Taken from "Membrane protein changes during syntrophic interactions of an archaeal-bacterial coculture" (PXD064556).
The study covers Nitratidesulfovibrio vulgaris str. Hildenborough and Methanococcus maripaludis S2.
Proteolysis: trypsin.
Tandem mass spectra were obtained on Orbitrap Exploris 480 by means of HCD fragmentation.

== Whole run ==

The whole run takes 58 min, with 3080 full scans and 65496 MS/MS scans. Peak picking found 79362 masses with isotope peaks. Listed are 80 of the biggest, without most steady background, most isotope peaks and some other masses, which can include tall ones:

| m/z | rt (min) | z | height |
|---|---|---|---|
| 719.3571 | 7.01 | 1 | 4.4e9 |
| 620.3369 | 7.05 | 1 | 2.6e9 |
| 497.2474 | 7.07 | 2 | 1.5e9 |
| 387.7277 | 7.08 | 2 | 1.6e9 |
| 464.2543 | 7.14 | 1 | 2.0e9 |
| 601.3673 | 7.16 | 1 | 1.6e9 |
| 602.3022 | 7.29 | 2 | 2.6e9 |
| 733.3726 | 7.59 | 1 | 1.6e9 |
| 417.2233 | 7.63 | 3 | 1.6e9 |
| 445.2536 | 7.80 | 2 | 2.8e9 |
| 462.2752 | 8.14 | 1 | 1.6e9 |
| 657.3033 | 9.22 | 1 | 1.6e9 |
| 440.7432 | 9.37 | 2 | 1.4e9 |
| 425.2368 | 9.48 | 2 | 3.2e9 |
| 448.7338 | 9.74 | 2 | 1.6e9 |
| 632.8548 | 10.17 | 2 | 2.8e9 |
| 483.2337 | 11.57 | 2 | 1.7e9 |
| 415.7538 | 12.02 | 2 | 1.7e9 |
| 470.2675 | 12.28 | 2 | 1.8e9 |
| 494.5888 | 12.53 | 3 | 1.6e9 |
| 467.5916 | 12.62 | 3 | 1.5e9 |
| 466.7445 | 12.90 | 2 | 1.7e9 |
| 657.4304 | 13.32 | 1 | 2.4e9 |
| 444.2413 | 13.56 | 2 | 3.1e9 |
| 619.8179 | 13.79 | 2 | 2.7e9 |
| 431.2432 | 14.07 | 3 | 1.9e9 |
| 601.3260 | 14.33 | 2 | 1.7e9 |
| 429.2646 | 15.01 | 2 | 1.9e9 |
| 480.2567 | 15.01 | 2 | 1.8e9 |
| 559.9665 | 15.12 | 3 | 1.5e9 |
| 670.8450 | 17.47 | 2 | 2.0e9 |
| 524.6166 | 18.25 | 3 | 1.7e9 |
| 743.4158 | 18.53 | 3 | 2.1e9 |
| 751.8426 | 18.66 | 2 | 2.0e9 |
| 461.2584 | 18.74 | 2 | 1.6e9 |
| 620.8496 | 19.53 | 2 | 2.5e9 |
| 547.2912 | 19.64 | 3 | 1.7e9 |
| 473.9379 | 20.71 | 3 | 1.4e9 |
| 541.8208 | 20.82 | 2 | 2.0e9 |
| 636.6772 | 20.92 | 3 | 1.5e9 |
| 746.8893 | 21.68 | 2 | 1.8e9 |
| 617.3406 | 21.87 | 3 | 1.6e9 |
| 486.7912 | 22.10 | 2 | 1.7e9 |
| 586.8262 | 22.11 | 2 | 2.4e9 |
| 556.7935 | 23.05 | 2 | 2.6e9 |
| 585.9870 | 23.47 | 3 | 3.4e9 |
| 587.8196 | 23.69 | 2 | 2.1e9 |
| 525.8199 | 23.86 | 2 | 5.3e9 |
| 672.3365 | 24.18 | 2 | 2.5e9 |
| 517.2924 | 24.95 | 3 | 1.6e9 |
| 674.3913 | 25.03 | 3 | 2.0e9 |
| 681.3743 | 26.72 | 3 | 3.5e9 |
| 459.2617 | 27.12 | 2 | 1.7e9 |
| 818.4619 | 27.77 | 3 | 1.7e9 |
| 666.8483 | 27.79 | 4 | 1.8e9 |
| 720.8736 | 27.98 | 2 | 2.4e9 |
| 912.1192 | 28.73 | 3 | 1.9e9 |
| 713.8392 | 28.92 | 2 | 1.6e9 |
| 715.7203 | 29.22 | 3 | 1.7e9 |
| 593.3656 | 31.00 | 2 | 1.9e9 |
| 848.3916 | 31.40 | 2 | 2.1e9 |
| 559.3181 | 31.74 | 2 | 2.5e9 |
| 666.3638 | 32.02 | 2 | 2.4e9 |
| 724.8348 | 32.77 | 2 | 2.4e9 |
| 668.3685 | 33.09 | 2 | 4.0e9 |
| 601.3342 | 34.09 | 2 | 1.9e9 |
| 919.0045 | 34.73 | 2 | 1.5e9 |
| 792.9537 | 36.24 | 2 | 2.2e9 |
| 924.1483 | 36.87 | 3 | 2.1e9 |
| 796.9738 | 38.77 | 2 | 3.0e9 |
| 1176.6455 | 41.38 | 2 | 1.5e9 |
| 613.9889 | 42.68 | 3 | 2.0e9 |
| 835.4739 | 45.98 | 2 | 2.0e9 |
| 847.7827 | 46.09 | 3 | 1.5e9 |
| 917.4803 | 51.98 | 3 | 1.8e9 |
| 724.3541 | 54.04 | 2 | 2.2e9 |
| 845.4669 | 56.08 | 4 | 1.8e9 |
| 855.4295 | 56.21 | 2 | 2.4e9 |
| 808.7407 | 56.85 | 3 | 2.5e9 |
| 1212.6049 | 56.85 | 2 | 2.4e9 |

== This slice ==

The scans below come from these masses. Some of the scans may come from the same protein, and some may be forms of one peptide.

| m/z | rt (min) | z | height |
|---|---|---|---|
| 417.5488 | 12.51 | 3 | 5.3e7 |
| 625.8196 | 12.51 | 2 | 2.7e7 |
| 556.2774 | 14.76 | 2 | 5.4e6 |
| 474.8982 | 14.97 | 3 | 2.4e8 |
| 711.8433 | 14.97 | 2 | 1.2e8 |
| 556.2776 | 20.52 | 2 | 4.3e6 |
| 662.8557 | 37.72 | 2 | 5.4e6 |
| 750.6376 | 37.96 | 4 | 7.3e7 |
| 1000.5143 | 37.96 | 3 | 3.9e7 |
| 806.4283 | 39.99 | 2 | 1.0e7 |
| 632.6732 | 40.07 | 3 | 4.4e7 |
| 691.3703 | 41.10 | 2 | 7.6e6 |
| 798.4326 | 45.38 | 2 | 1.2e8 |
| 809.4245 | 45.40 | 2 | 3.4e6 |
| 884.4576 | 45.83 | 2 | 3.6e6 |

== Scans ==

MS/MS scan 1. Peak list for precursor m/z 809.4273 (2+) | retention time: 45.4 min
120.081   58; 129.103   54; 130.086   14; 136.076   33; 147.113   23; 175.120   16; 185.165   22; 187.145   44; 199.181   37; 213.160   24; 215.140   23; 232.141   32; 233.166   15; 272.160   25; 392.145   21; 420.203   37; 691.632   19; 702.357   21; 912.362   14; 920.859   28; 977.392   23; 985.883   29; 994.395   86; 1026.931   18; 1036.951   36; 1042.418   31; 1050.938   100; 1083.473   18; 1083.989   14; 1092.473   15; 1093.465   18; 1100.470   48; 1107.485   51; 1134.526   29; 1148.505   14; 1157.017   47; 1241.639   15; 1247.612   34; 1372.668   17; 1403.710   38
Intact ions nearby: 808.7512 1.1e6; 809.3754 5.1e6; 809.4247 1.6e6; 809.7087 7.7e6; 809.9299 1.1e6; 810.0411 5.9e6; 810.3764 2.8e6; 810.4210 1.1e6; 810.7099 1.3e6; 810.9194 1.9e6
Proposed sequence: TLGVIDTWYLGMVK plus a sodium ion in place of a proton (+21.982 Da), site not determined
Confidence: fairly high, 90%
Other contenders: -
Protein: F420-non-reducing hydrogenase subunit alpha (vhuA, Q6LWL5)
Ion assignments: 147.113 (y1), 1134.526 (y9), 1247.612 (y10), 1403.710 (y12), 702.357 (y12^2), 215.140 (b2), 272.160 (b3), 1241.639 (b11), 1372.668 (b12), 129.103 (y1-H2O), 130.086 (y1-NH3), 187.145 (a2), 136.076 (imm Y)

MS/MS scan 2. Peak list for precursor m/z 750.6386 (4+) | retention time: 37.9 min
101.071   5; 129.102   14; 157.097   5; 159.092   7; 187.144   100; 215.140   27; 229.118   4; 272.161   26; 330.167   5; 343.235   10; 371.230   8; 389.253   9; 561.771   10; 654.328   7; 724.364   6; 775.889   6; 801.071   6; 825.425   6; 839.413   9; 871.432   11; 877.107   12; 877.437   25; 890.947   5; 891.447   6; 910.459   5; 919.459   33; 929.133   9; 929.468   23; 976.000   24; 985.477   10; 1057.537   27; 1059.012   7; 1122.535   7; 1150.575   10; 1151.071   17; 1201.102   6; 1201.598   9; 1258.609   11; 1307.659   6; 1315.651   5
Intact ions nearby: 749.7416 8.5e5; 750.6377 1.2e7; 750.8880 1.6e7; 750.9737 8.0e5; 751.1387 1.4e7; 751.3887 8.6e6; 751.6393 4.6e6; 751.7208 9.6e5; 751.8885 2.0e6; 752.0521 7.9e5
Proposed sequence: TLGVIDTWYLGMVKDGKHNFYGDTLR
Confidence: high, 99%
Other contenders: -
Protein: F420-non-reducing hydrogenase subunit alpha (vhuA, Q6LWL5)
Ion assignments: 389.253 (y3), 724.364 (y6), 871.432 (y7), 985.477 (y8), 1122.535 (y9), 561.771 (y9^2), 1307.659 (y11), 654.328 (y11^2), 775.889 (y13^2), 825.425 (y14^2), 890.947 (y15^2), 919.459 (y16^2), 976.000 (y17^2), 1057.537 (y18^2), 1150.575 (y19^2), 1201.102 (y20^2), 801.071 (y20^3), 1258.609 (y21^2), 839.413 (y21^3), 877.107 (y22^3), 929.133 (y24^3), 215.140 (b2), 272.161 (b3), 371.230 (b4), 910.459 (y16-H2O^2), 187.144 (a2), 343.235 (a4), 129.102 (internal GV-CO), 157.097 (internal GV), 229.118 (internal ID), 330.167 (internal IDT), 159.092 (imm W), 877.437 (y22^3 isotope), 891.447 (y15^2 isotope), 929.468 (y24^3 isotope), 1151.071 (y19^2 isotope), 1201.598 (y20^2 isotope)

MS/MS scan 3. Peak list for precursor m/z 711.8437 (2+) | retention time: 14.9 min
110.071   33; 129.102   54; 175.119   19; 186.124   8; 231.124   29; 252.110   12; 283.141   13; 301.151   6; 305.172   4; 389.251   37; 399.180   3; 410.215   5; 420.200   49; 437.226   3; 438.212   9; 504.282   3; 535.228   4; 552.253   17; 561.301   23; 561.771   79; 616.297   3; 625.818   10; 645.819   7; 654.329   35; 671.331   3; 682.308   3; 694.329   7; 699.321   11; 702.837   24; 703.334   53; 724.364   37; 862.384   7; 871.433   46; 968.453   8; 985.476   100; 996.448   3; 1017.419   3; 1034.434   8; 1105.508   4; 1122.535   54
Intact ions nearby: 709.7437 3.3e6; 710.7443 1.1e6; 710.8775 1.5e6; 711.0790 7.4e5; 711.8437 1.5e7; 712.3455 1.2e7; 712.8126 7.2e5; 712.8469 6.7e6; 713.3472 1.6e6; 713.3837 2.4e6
Against scan 2, the neutral mass is about 1576.85 Da lighter. Recurring here: scan 2's y3, y6, y7, y8, y9, y9^2 and y11^2.
Proposed sequence: DGKHNFYGDTLR
Confidence: high, 99%
Other contenders: -
Protein: F420-non-reducing hydrogenase subunit alpha (vhuA, Q6LWL5)
Ion assignments: 175.119 (y1), 389.251 (y3), 504.282 (y4), 561.301 (y5), 724.364 (y6), 871.433 (y7), 985.476 (y8), 1122.535 (y9), 561.771 (y9^2), 625.818 (y10^2), 654.329 (y11^2), 301.151 (b3), 438.212 (b4), 552.253 (b5), 699.321 (b6), 862.384 (b7), 1034.434 (b9), 968.453 (y8-NH3), 1105.508 (y9-NH3), 645.819 (y11-NH3^2), 283.141 (b3-H2O), 420.200 (b4-H2O), 535.228 (b5-NH3), 410.215 (a4), 671.331 (a6), 702.837 (prec-H2O^2), 703.334 (prec-NH3^2), 186.124 (internal GK), 252.110 (internal HN), 399.180 (internal HNF), 437.226 (internal GKHN), 110.071 (imm H)

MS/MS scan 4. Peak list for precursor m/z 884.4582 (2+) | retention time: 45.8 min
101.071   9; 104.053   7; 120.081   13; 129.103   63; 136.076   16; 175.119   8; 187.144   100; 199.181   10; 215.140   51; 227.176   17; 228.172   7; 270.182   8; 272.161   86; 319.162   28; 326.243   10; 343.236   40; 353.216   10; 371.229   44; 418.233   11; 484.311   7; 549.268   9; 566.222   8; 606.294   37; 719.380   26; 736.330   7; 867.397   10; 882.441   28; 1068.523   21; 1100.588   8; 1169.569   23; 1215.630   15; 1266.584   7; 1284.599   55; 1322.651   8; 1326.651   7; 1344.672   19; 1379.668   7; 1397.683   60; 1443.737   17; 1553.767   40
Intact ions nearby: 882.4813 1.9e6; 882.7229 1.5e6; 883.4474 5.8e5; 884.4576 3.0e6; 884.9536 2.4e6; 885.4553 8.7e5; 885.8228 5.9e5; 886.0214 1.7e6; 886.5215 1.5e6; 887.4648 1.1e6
Compared with scan 2, the neutral mass is about 1231.62 Da lighter. The peaks in common include that scan's b2, b3 and b4.
Proposed sequence: TLGVIDTWYLGMVKDG
Confidence: high, 99%
Other contenders: -
Protein: F420-non-reducing hydrogenase subunit alpha (vhuA, Q6LWL5)
Ion assignments: 319.162 (y3), 418.233 (y4), 549.268 (y5), 606.294 (y6), 719.380 (y7), 882.441 (y8), 1068.523 (y9), 1169.569 (y10), 1284.599 (y11), 1397.683 (y12), 1553.767 (y14), 215.140 (b2), 272.161 (b3), 371.229 (b4), 484.311 (b5), 1266.584 (y11-H2O), 1379.668 (y12-H2O), 353.216 (b4-H2O), 187.144 (a2), 343.236 (a4), 228.172 (internal VK), 270.182 (internal LGV), 104.053 (imm M), 136.076 (imm Y)

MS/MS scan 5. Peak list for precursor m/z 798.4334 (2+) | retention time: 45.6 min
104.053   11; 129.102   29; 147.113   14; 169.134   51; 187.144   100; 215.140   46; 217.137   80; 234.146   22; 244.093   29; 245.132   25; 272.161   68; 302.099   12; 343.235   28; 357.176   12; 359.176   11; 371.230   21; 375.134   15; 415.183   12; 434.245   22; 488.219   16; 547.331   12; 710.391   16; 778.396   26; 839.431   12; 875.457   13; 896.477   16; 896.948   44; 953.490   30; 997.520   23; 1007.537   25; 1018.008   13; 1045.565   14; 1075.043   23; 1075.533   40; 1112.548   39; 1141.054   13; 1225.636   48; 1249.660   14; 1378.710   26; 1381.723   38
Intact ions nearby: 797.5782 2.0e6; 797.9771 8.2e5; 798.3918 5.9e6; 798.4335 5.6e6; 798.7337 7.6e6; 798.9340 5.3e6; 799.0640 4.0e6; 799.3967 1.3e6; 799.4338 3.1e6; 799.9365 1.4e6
Compared with scan 1, this peptide measures about 21.99 Da lighter. Recurring here: that scan's b2, b3 and y1. Shifted by that mass: that scan's y9 to 1112.548, y10 to 1225.636, y12 to 1381.723.
Proposed sequence: TLGVIDTWYLGMVK
Confidence: high, 99%
Other contenders: -
Protein: F420-non-reducing hydrogenase subunit alpha (vhuA, Q6LWL5)
Ion assignments: 147.113 (y1), 434.245 (y4), 547.331 (y5), 710.391 (y6), 896.477 (y7), 997.520 (y8), 1112.548 (y9), 1225.636 (y10), 1381.723 (y12), 215.140 (b2), 272.161 (b3), 371.230 (b4), 129.102 (y1-H2O), 187.144 (a2), 343.235 (a4), 104.053 (imm M)

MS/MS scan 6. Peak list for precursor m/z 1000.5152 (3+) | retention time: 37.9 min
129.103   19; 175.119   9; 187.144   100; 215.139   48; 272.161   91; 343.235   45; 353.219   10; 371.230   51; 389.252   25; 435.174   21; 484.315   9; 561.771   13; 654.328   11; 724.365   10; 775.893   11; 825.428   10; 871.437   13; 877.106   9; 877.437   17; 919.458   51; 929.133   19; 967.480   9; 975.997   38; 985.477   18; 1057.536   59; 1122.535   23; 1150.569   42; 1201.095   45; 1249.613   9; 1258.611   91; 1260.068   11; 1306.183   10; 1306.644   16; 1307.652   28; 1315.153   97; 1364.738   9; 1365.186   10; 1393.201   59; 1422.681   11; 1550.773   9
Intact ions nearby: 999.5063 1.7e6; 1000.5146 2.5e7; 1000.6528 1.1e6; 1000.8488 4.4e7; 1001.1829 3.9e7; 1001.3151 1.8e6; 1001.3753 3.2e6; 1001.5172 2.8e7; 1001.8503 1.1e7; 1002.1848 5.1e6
Same neutral mass as scan 2, at another charge and at about the same time. Recurring here: that scan's y14^2, y16^2, y17^2, y18^2, y19^2, y20^2, y21^2 and y24^3.
Proposed sequence: TLGVIDTWYLGMVKDGKHNFYGDTLR
Confidence: high, 99%
Other contenders: -
Protein: F420-non-reducing hydrogenase subunit alpha (vhuA, Q6LWL5)
Ion assignments: 175.119 (y1), 389.252 (y3), 724.365 (y6), 871.437 (y7), 985.477 (y8), 1122.535 (y9), 561.771 (y9^2), 1307.652 (y11), 654.328 (y11^2), 1422.681 (y12), 1550.773 (y13), 775.893 (y13^2), 825.428 (y14^2), 919.458 (y16^2), 975.997 (y17^2), 1057.536 (y18^2), 1150.569 (y19^2), 1201.095 (y20^2), 1258.611 (y21^2), 1315.153 (y22^2), 1393.201 (y24^2), 929.133 (y24^3), 215.139 (b2), 272.161 (b3), 371.230 (b4), 484.315 (b5), 1249.613 (y21-H2O^2), 1306.644 (y22-NH3^2), 353.219 (b4-H2O), 187.144 (a2), 343.235 (a4)

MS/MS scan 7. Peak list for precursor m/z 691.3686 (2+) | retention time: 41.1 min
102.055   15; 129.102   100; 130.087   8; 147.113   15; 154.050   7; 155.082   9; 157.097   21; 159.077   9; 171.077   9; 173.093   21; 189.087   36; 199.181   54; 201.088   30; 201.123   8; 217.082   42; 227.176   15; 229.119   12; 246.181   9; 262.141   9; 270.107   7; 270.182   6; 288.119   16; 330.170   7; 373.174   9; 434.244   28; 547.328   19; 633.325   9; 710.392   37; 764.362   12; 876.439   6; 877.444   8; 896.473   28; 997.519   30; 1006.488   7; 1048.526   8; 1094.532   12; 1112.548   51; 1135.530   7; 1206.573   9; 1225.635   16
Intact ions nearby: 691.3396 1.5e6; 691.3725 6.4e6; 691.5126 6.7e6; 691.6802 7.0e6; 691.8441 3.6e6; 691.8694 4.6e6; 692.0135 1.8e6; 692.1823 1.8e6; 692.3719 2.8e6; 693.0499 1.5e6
Relative to scan 5, this peptide measures about 214.13 Da lighter. The peaks in common include scan 5's y1, y4, y5, y6, y7, y8, y9 and y10. Moved by the same mass: scan 5's b4 to 157.097 (b2 here).
Proposed sequence: GVIDTWYLGMVK
Confidence: high, 99%
Other contenders: -
Protein: F420-non-reducing hydrogenase subunit alpha (vhuA, Q6LWL5)
Ion assignments: 147.113 (y1), 246.181 (y2), 434.244 (y4), 547.328 (y5), 710.392 (y6), 896.473 (y7), 997.519 (y8), 1112.548 (y9), 1225.635 (y10), 157.097 (b2), 270.182 (b3), 130.087 (y1-NH3), 1094.532 (y9-H2O), 129.102 (a2), 189.087 (internal DT-CO), 201.123 (internal ID-CO), 217.082 (internal DT), 229.119 (internal ID)

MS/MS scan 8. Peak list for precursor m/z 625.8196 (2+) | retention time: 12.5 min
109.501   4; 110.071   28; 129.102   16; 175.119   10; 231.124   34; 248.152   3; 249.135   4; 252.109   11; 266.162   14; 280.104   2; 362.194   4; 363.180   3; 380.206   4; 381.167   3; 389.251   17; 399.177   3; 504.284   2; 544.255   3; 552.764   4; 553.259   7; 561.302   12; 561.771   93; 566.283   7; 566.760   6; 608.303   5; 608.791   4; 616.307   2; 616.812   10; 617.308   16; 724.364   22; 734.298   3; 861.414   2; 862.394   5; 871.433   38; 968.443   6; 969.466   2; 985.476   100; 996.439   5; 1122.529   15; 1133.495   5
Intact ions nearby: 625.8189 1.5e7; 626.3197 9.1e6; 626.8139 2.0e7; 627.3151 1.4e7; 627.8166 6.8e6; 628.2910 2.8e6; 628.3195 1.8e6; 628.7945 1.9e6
Relative to scan 3, this peptide measures about 172.05 Da lighter. The peaks in common include scan 3's y3, y4, y5, y6, y7, y8, y9 and y9^2. Shifted by that mass: scan 3's b4 to 266.162 (b2 here), b5 to 380.206 (b3 here), b9 to 862.394 (b7 here).
Proposed sequence: KHNFYGDTLR
Confidence: high, 99%
Other contenders: -
Protein: F420-non-reducing hydrogenase subunit alpha (vhuA, Q6LWL5)
Ion assignments: 175.119 (y1), 389.251 (y3), 504.284 (y4), 561.302 (y5), 724.364 (y6), 871.433 (y7), 985.476 (y8), 1122.529 (y9), 561.771 (y9^2), 266.162 (b2), 380.206 (b3), 862.394 (b7), 968.443 (y8-NH3), 552.764 (y9-H2O^2), 553.259 (y9-NH3^2), 248.152 (b2-H2O), 249.135 (b2-NH3), 362.194 (b3-H2O), 363.180 (b3-NH3), 616.812 (prec-H2O^2), 617.308 (prec-NH3^2), 252.109 (internal HN), 399.177 (internal HNF), 110.071 (imm H)

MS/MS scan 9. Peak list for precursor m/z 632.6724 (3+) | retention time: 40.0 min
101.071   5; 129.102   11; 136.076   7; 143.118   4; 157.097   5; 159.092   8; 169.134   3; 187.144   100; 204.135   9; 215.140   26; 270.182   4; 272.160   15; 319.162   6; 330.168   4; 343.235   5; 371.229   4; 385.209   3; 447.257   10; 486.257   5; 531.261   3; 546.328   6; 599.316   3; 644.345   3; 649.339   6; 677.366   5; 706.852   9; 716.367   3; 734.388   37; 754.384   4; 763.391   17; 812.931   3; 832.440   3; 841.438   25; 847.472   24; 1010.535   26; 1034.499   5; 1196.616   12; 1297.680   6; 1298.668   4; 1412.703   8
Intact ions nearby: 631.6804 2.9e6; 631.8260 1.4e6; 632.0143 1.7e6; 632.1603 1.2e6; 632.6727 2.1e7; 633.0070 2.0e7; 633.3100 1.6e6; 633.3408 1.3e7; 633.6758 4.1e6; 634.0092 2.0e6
Against scan 4, this peptide measures about 128.09 Da heavier. Shared peaks include scan 4's b2, b3 and b4. Moved by the same mass: scan 4's y3 to 447.257 (y4 here), y4 to 546.328 (y5 here), y5 to 677.366 (y6 here), y6 to 734.388 (y7 here), y7 to 847.472 (y8 here).
Proposed sequence: TLGVIDTWYLGMVKDGK
Confidence: high, 99%
Other contenders: -
Protein: F420-non-reducing hydrogenase subunit alpha (vhuA, Q6LWL5)
Ion assignments: 204.135 (y2), 319.162 (y3), 447.257 (y4), 546.328 (y5), 677.366 (y6), 734.388 (y7), 847.472 (y8), 1010.535 (y9), 1196.616 (y10), 649.339 (y11^2), 1412.703 (y12), 706.852 (y12^2), 763.391 (y13^2), 812.931 (y14^2), 841.438 (y15^2), 215.140 (b2), 272.160 (b3), 371.229 (b4), 129.102 (y1-H2O), 754.384 (y13-H2O^2), 832.440 (y15-H2O^2), 187.144 (a2), 343.235 (a4), 157.097 (internal GV), 270.182 (internal LGV), 330.168 (internal IDT), 385.209 (internal GVID), 136.076 (imm Y), 159.092 (imm W)

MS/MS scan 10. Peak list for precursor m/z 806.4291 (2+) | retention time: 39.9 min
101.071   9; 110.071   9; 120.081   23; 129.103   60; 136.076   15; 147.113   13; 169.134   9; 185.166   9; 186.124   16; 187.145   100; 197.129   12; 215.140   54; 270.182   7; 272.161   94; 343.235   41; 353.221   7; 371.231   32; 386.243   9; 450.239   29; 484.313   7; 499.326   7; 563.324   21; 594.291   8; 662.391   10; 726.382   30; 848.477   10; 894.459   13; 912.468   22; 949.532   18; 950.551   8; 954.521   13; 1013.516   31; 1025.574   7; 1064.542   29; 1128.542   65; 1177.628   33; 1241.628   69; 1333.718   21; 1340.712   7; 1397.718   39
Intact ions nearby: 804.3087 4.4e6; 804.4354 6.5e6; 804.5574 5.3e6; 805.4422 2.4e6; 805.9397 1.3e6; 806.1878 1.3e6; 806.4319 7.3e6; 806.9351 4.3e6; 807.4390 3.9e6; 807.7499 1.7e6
Compared with scan 5, this peptide measures about 15.99 Da heavier. Shared peaks include scan 5's b2, b3, b4 and y1. Moved by the same mass: scan 5's y4 to 450.239, y5 to 563.324, y6 to 726.382, y7 to 912.468, y8 to 1013.516.
Proposed sequence: TLGVIDTWYLGM[+15.9949]VK
Confidence: high, 99%
Other contenders: -
Protein: F420-non-reducing hydrogenase subunit alpha (vhuA, Q6LWL5)
Ion assignments: 147.113 (y1), 450.239 (y4), 563.324 (y5), 726.382 (y6), 912.468 (y7), 1013.516 (y8), 1128.542 (y9), 1241.628 (y10), 1397.718 (y12), 215.140 (b2), 272.161 (b3), 371.231 (b4), 484.313 (b5), 129.103 (y1-H2O), 386.243 (y4-CH4SO), 499.326 (y5-CH4SO), 662.391 (y6-CH4SO), 1064.542 (y9-CH4SO), 1177.628 (y10-CH4SO), 1333.718 (y12-CH4SO), 197.129 (b2-H2O), 353.221 (b4-H2O), 187.145 (a2), 343.235 (a4), 270.182 (internal LGV), 136.076 (imm Y)

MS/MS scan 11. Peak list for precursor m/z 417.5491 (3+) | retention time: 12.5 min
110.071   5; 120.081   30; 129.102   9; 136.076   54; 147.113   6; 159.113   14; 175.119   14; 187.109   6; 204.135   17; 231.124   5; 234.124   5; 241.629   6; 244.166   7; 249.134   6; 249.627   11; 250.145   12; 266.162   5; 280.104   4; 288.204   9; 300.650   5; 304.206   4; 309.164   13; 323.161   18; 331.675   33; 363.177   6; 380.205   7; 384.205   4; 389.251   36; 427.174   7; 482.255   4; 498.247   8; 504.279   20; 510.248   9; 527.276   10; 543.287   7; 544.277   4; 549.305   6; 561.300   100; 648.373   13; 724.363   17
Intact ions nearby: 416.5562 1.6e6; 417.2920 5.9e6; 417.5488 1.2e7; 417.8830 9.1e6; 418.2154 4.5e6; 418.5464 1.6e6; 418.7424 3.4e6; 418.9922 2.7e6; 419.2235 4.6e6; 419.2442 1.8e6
Same neutral mass as scan 8, in a different charge state and at about the same time. Recurring here: scan 8's b2, b3, y1, y3, y4, y5 and y6.
Proposed sequence: KHNFYGDTLR
Confidence: high, 99%
Other contenders: -
Protein: F420-non-reducing hydrogenase subunit alpha (vhuA, Q6LWL5)
Ion assignments: 175.119 (y1), 288.204 (y2), 389.251 (y3), 504.279 (y4), 561.300 (y5), 724.363 (y6), 266.162 (b2), 380.205 (b3), 527.276 (b4), 543.287 (y5-H2O), 544.277 (y5-NH3), 249.134 (b2-NH3), 363.177 (b3-NH3), 510.248 (b4-NH3), 110.071 (imm H), 120.081 (imm F), 136.076 (imm Y)

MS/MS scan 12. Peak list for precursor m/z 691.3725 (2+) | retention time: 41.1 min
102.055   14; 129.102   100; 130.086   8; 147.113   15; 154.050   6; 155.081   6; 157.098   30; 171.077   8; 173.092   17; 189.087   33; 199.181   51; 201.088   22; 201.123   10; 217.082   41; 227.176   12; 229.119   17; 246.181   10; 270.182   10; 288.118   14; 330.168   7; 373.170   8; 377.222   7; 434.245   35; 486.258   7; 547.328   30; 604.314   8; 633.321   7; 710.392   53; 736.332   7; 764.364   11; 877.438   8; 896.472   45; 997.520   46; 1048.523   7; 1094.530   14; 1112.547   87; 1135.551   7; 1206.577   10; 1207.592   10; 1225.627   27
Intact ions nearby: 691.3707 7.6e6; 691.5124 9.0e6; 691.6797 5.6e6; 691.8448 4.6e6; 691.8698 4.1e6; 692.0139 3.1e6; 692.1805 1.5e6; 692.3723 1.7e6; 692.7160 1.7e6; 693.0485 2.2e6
Same precursor as scan 7 and at about the same time. Shared peaks include scan 7's y2, y4, y5, y6, y7, y8, y9 and y10.
Proposed sequence: GVIDTWYLGMVK
Confidence: fairly high, 90%
Other contenders: -
Protein: F420-non-reducing hydrogenase subunit alpha (vhuA, Q6LWL5)
Ion assignments: 147.113 (y1), 246.181 (y2), 377.222 (y3), 434.245 (y4), 547.328 (y5), 710.392 (y6), 896.472 (y7), 997.520 (y8), 1112.547 (y9), 1225.627 (y10), 157.098 (b2), 270.182 (b3), 486.258 (b5), 130.086 (y1-NH3), 1094.530 (y9-H2O), 604.314 (y10-H2O^2), 129.102 (a2), 189.087 (internal DT-CO), 201.123 (internal ID-CO), 217.082 (internal DT), 229.119 (internal ID), 330.168 (internal IDT)

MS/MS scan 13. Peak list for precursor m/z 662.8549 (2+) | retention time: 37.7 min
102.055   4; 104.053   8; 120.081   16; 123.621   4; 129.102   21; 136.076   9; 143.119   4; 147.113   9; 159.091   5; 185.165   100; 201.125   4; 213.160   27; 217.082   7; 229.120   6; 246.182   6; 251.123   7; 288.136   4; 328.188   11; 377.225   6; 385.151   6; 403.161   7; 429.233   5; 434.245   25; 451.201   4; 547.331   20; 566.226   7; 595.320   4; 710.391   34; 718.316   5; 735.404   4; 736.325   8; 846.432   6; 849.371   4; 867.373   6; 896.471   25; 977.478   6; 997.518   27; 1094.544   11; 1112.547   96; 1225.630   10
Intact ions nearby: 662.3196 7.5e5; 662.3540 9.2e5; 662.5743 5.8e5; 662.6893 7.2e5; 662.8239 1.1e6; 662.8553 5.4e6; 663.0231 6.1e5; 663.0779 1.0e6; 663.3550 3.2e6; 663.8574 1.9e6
Compared with scan 7, this peptide measures about 57.03 Da lighter. The peaks in common include that scan's y2, y4, y5, y6, y7, y8, y9 and y10. Shifted by that mass: scan 7's b3 to 213.160 (b2 here).
Proposed sequence: VIDTWYLGMVK
Confidence: high, 99%
Other contenders: -
Protein: F420-non-reducing hydrogenase subunit alpha (vhuA, Q6LWL5)
Ion assignments: 147.113 (y1), 246.182 (y2), 377.225 (y3), 434.245 (y4), 547.331 (y5), 710.391 (y6), 896.471 (y7), 997.518 (y8), 1112.547 (y9), 1225.630 (y10), 213.160 (b2), 328.188 (b3), 429.233 (b4), 129.102 (y1-H2O), 1094.544 (y9-H2O), 185.165 (a2), 201.125 (internal ID-CO), 217.082 (internal DT), 229.120 (internal ID), 288.136 (internal TW), 385.151 (internal DTW-H2O), 403.161 (internal DTW), 451.201 (internal TWY), 566.226 (internal DTWY), 104.053 (imm M), 136.076 (imm Y), 159.091 (imm W)

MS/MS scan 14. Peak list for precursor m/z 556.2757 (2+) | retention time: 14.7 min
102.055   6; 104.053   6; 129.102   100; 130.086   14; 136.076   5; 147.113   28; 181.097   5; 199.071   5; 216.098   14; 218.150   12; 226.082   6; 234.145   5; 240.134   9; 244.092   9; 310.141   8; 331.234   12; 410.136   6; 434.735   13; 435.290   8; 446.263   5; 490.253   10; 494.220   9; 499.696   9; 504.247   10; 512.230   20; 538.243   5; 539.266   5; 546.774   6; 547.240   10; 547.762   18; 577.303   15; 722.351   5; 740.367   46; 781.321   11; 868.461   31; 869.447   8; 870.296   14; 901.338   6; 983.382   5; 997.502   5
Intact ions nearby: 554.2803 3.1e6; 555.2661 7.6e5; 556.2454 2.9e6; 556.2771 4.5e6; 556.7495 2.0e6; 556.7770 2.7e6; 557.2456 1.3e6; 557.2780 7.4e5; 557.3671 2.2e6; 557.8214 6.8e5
Proposed sequence: NEKYMDLAK
Confidence: high, 99%
Other contenders: -
Protein: F420-non-reducing hydrogenase subunit alpha (vhuA, Q6LWL5)
Ion assignments: 147.113 (y1), 218.150 (y2), 331.234 (y3), 446.263 (y4), 577.303 (y5), 740.367 (y6), 868.461 (y7), 434.735 (y7^2), 997.502 (y8), 244.092 (b2), 781.321 (b6), 129.102 (y1-H2O), 130.086 (y1-NH3), 722.351 (y6-H2O), 490.253 (y8-H2O^2), 226.082 (b2-H2O), 216.098 (a2), 547.762 (prec-NH3^2), 410.136 (internal YMD), 102.055 (imm E), 104.053 (imm M), 136.076 (imm Y)

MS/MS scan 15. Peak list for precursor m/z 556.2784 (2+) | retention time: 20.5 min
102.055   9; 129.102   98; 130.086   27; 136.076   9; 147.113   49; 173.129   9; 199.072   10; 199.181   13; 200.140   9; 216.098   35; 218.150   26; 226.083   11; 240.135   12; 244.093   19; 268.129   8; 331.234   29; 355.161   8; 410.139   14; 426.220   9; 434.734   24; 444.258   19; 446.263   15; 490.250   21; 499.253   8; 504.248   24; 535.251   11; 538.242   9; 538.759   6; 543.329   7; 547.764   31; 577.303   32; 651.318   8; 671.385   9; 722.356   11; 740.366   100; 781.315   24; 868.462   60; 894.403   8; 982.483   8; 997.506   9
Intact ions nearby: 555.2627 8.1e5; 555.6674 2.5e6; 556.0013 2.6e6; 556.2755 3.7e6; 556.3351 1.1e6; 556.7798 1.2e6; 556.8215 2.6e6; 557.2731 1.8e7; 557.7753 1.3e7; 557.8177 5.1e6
Same precursor as scan 14, but 6 min later. Recurring here: scan 14's y2, y3, y4, y5, y6, y7, y7^2 and y8.
Proposed sequence: NEKYMDLAK
Confidence: high, 99%
Other contenders: -
Protein: F420-non-reducing hydrogenase subunit alpha (vhuA, Q6LWL5)
Ion assignments: 147.113 (y1), 218.150 (y2), 331.234 (y3), 446.263 (y4), 577.303 (y5), 740.366 (y6), 868.462 (y7), 434.734 (y7^2), 997.506 (y8), 499.253 (y8^2), 244.093 (b2), 535.251 (b4), 268.129 (b4^2), 781.315 (b6), 894.403 (b7), 129.102 (y1-H2O), 130.086 (y1-NH3), 200.140 (y2-H2O), 722.356 (y6-H2O), 426.220 (y7-NH3^2), 490.250 (y8-H2O^2), 226.083 (b2-H2O), 355.161 (b3-NH3), 216.098 (a2), 547.764 (prec-NH3^2), 410.139 (internal YMD), 102.055 (imm E), 136.076 (imm Y)

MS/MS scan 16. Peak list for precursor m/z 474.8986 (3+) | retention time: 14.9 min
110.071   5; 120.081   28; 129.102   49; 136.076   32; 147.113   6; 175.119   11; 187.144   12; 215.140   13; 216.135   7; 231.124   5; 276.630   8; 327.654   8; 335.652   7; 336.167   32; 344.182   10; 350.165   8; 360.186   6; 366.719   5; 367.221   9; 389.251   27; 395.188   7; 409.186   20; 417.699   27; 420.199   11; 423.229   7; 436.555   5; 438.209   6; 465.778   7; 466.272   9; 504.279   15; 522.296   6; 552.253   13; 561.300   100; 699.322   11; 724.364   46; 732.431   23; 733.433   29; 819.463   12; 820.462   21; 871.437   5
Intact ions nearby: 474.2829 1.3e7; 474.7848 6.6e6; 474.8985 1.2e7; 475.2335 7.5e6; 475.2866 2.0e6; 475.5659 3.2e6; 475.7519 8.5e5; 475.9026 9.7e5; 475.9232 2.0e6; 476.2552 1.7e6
The same neutral mass as scan 3, in a different charge state and at about the same time. Recurring here: scan 3's b5, b6, y1, y3, y4, y5, y6 and y7.
Proposed sequence: DGKHNFYGDTLR
Confidence: high, 99%
Other contenders: -
Protein: F420-non-reducing hydrogenase subunit alpha (vhuA, Q6LWL5)
Ion assignments: 175.119 (y1), 389.251 (y3), 504.279 (y4), 561.300 (y5), 724.364 (y6), 871.437 (y7), 436.555 (y11^3), 438.209 (b4), 552.253 (b5), 276.630 (b5^2), 699.322 (b6), 350.165 (b6^2), 420.199 (b4-H2O), 187.144 (internal TL-CO), 215.140 (internal TL), 110.071 (imm H), 120.081 (imm F), 136.076 (imm Y)

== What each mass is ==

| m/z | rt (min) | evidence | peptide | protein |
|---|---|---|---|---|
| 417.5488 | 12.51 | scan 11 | KHNFYGDTLR | vhuA |
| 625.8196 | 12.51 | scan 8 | KHNFYGDTLR | vhuA |
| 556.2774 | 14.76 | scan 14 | NEKYMDLAK | vhuA |
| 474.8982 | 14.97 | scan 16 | DGKHNFYGDTLR | vhuA |
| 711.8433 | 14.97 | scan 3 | DGKHNFYGDTLR | vhuA |
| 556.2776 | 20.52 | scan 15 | NEKYMDLAK | vhuA |
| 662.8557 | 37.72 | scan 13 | VIDTWYLGMVK | vhuA |
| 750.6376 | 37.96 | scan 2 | TLGVIDTWYLGMVKDGKHNFYGDTLR | vhuA |
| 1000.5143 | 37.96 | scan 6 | TLGVIDTWYLGMVKDGKHNFYGDTLR | vhuA |
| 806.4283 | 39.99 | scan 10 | TLGVIDTWYLGM[+15.9949]VK | vhuA |
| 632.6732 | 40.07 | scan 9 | TLGVIDTWYLGMVKDGK | vhuA |
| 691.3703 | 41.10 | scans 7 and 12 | GVIDTWYLGMVK | vhuA |
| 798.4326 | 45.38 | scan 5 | TLGVIDTWYLGMVK | vhuA |
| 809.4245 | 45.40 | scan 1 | TLGVIDTWYLGMVK plus a sodium ion in place of a proton (+21.982 Da), site not determined | vhuA |
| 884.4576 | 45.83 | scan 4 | TLGVIDTWYLGMVKDG | vhuA |

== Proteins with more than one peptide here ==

- Scans 1, 2, 3, 4, 5, 6, 7, 8, 9, 10, 11, 12, 13, 14, 15 and 16: 9 peptides of F420-non-reducing hydrogenase subunit alpha (vhuA, Q6LWL5). These scans cover residues 206-240 of its 418 residues.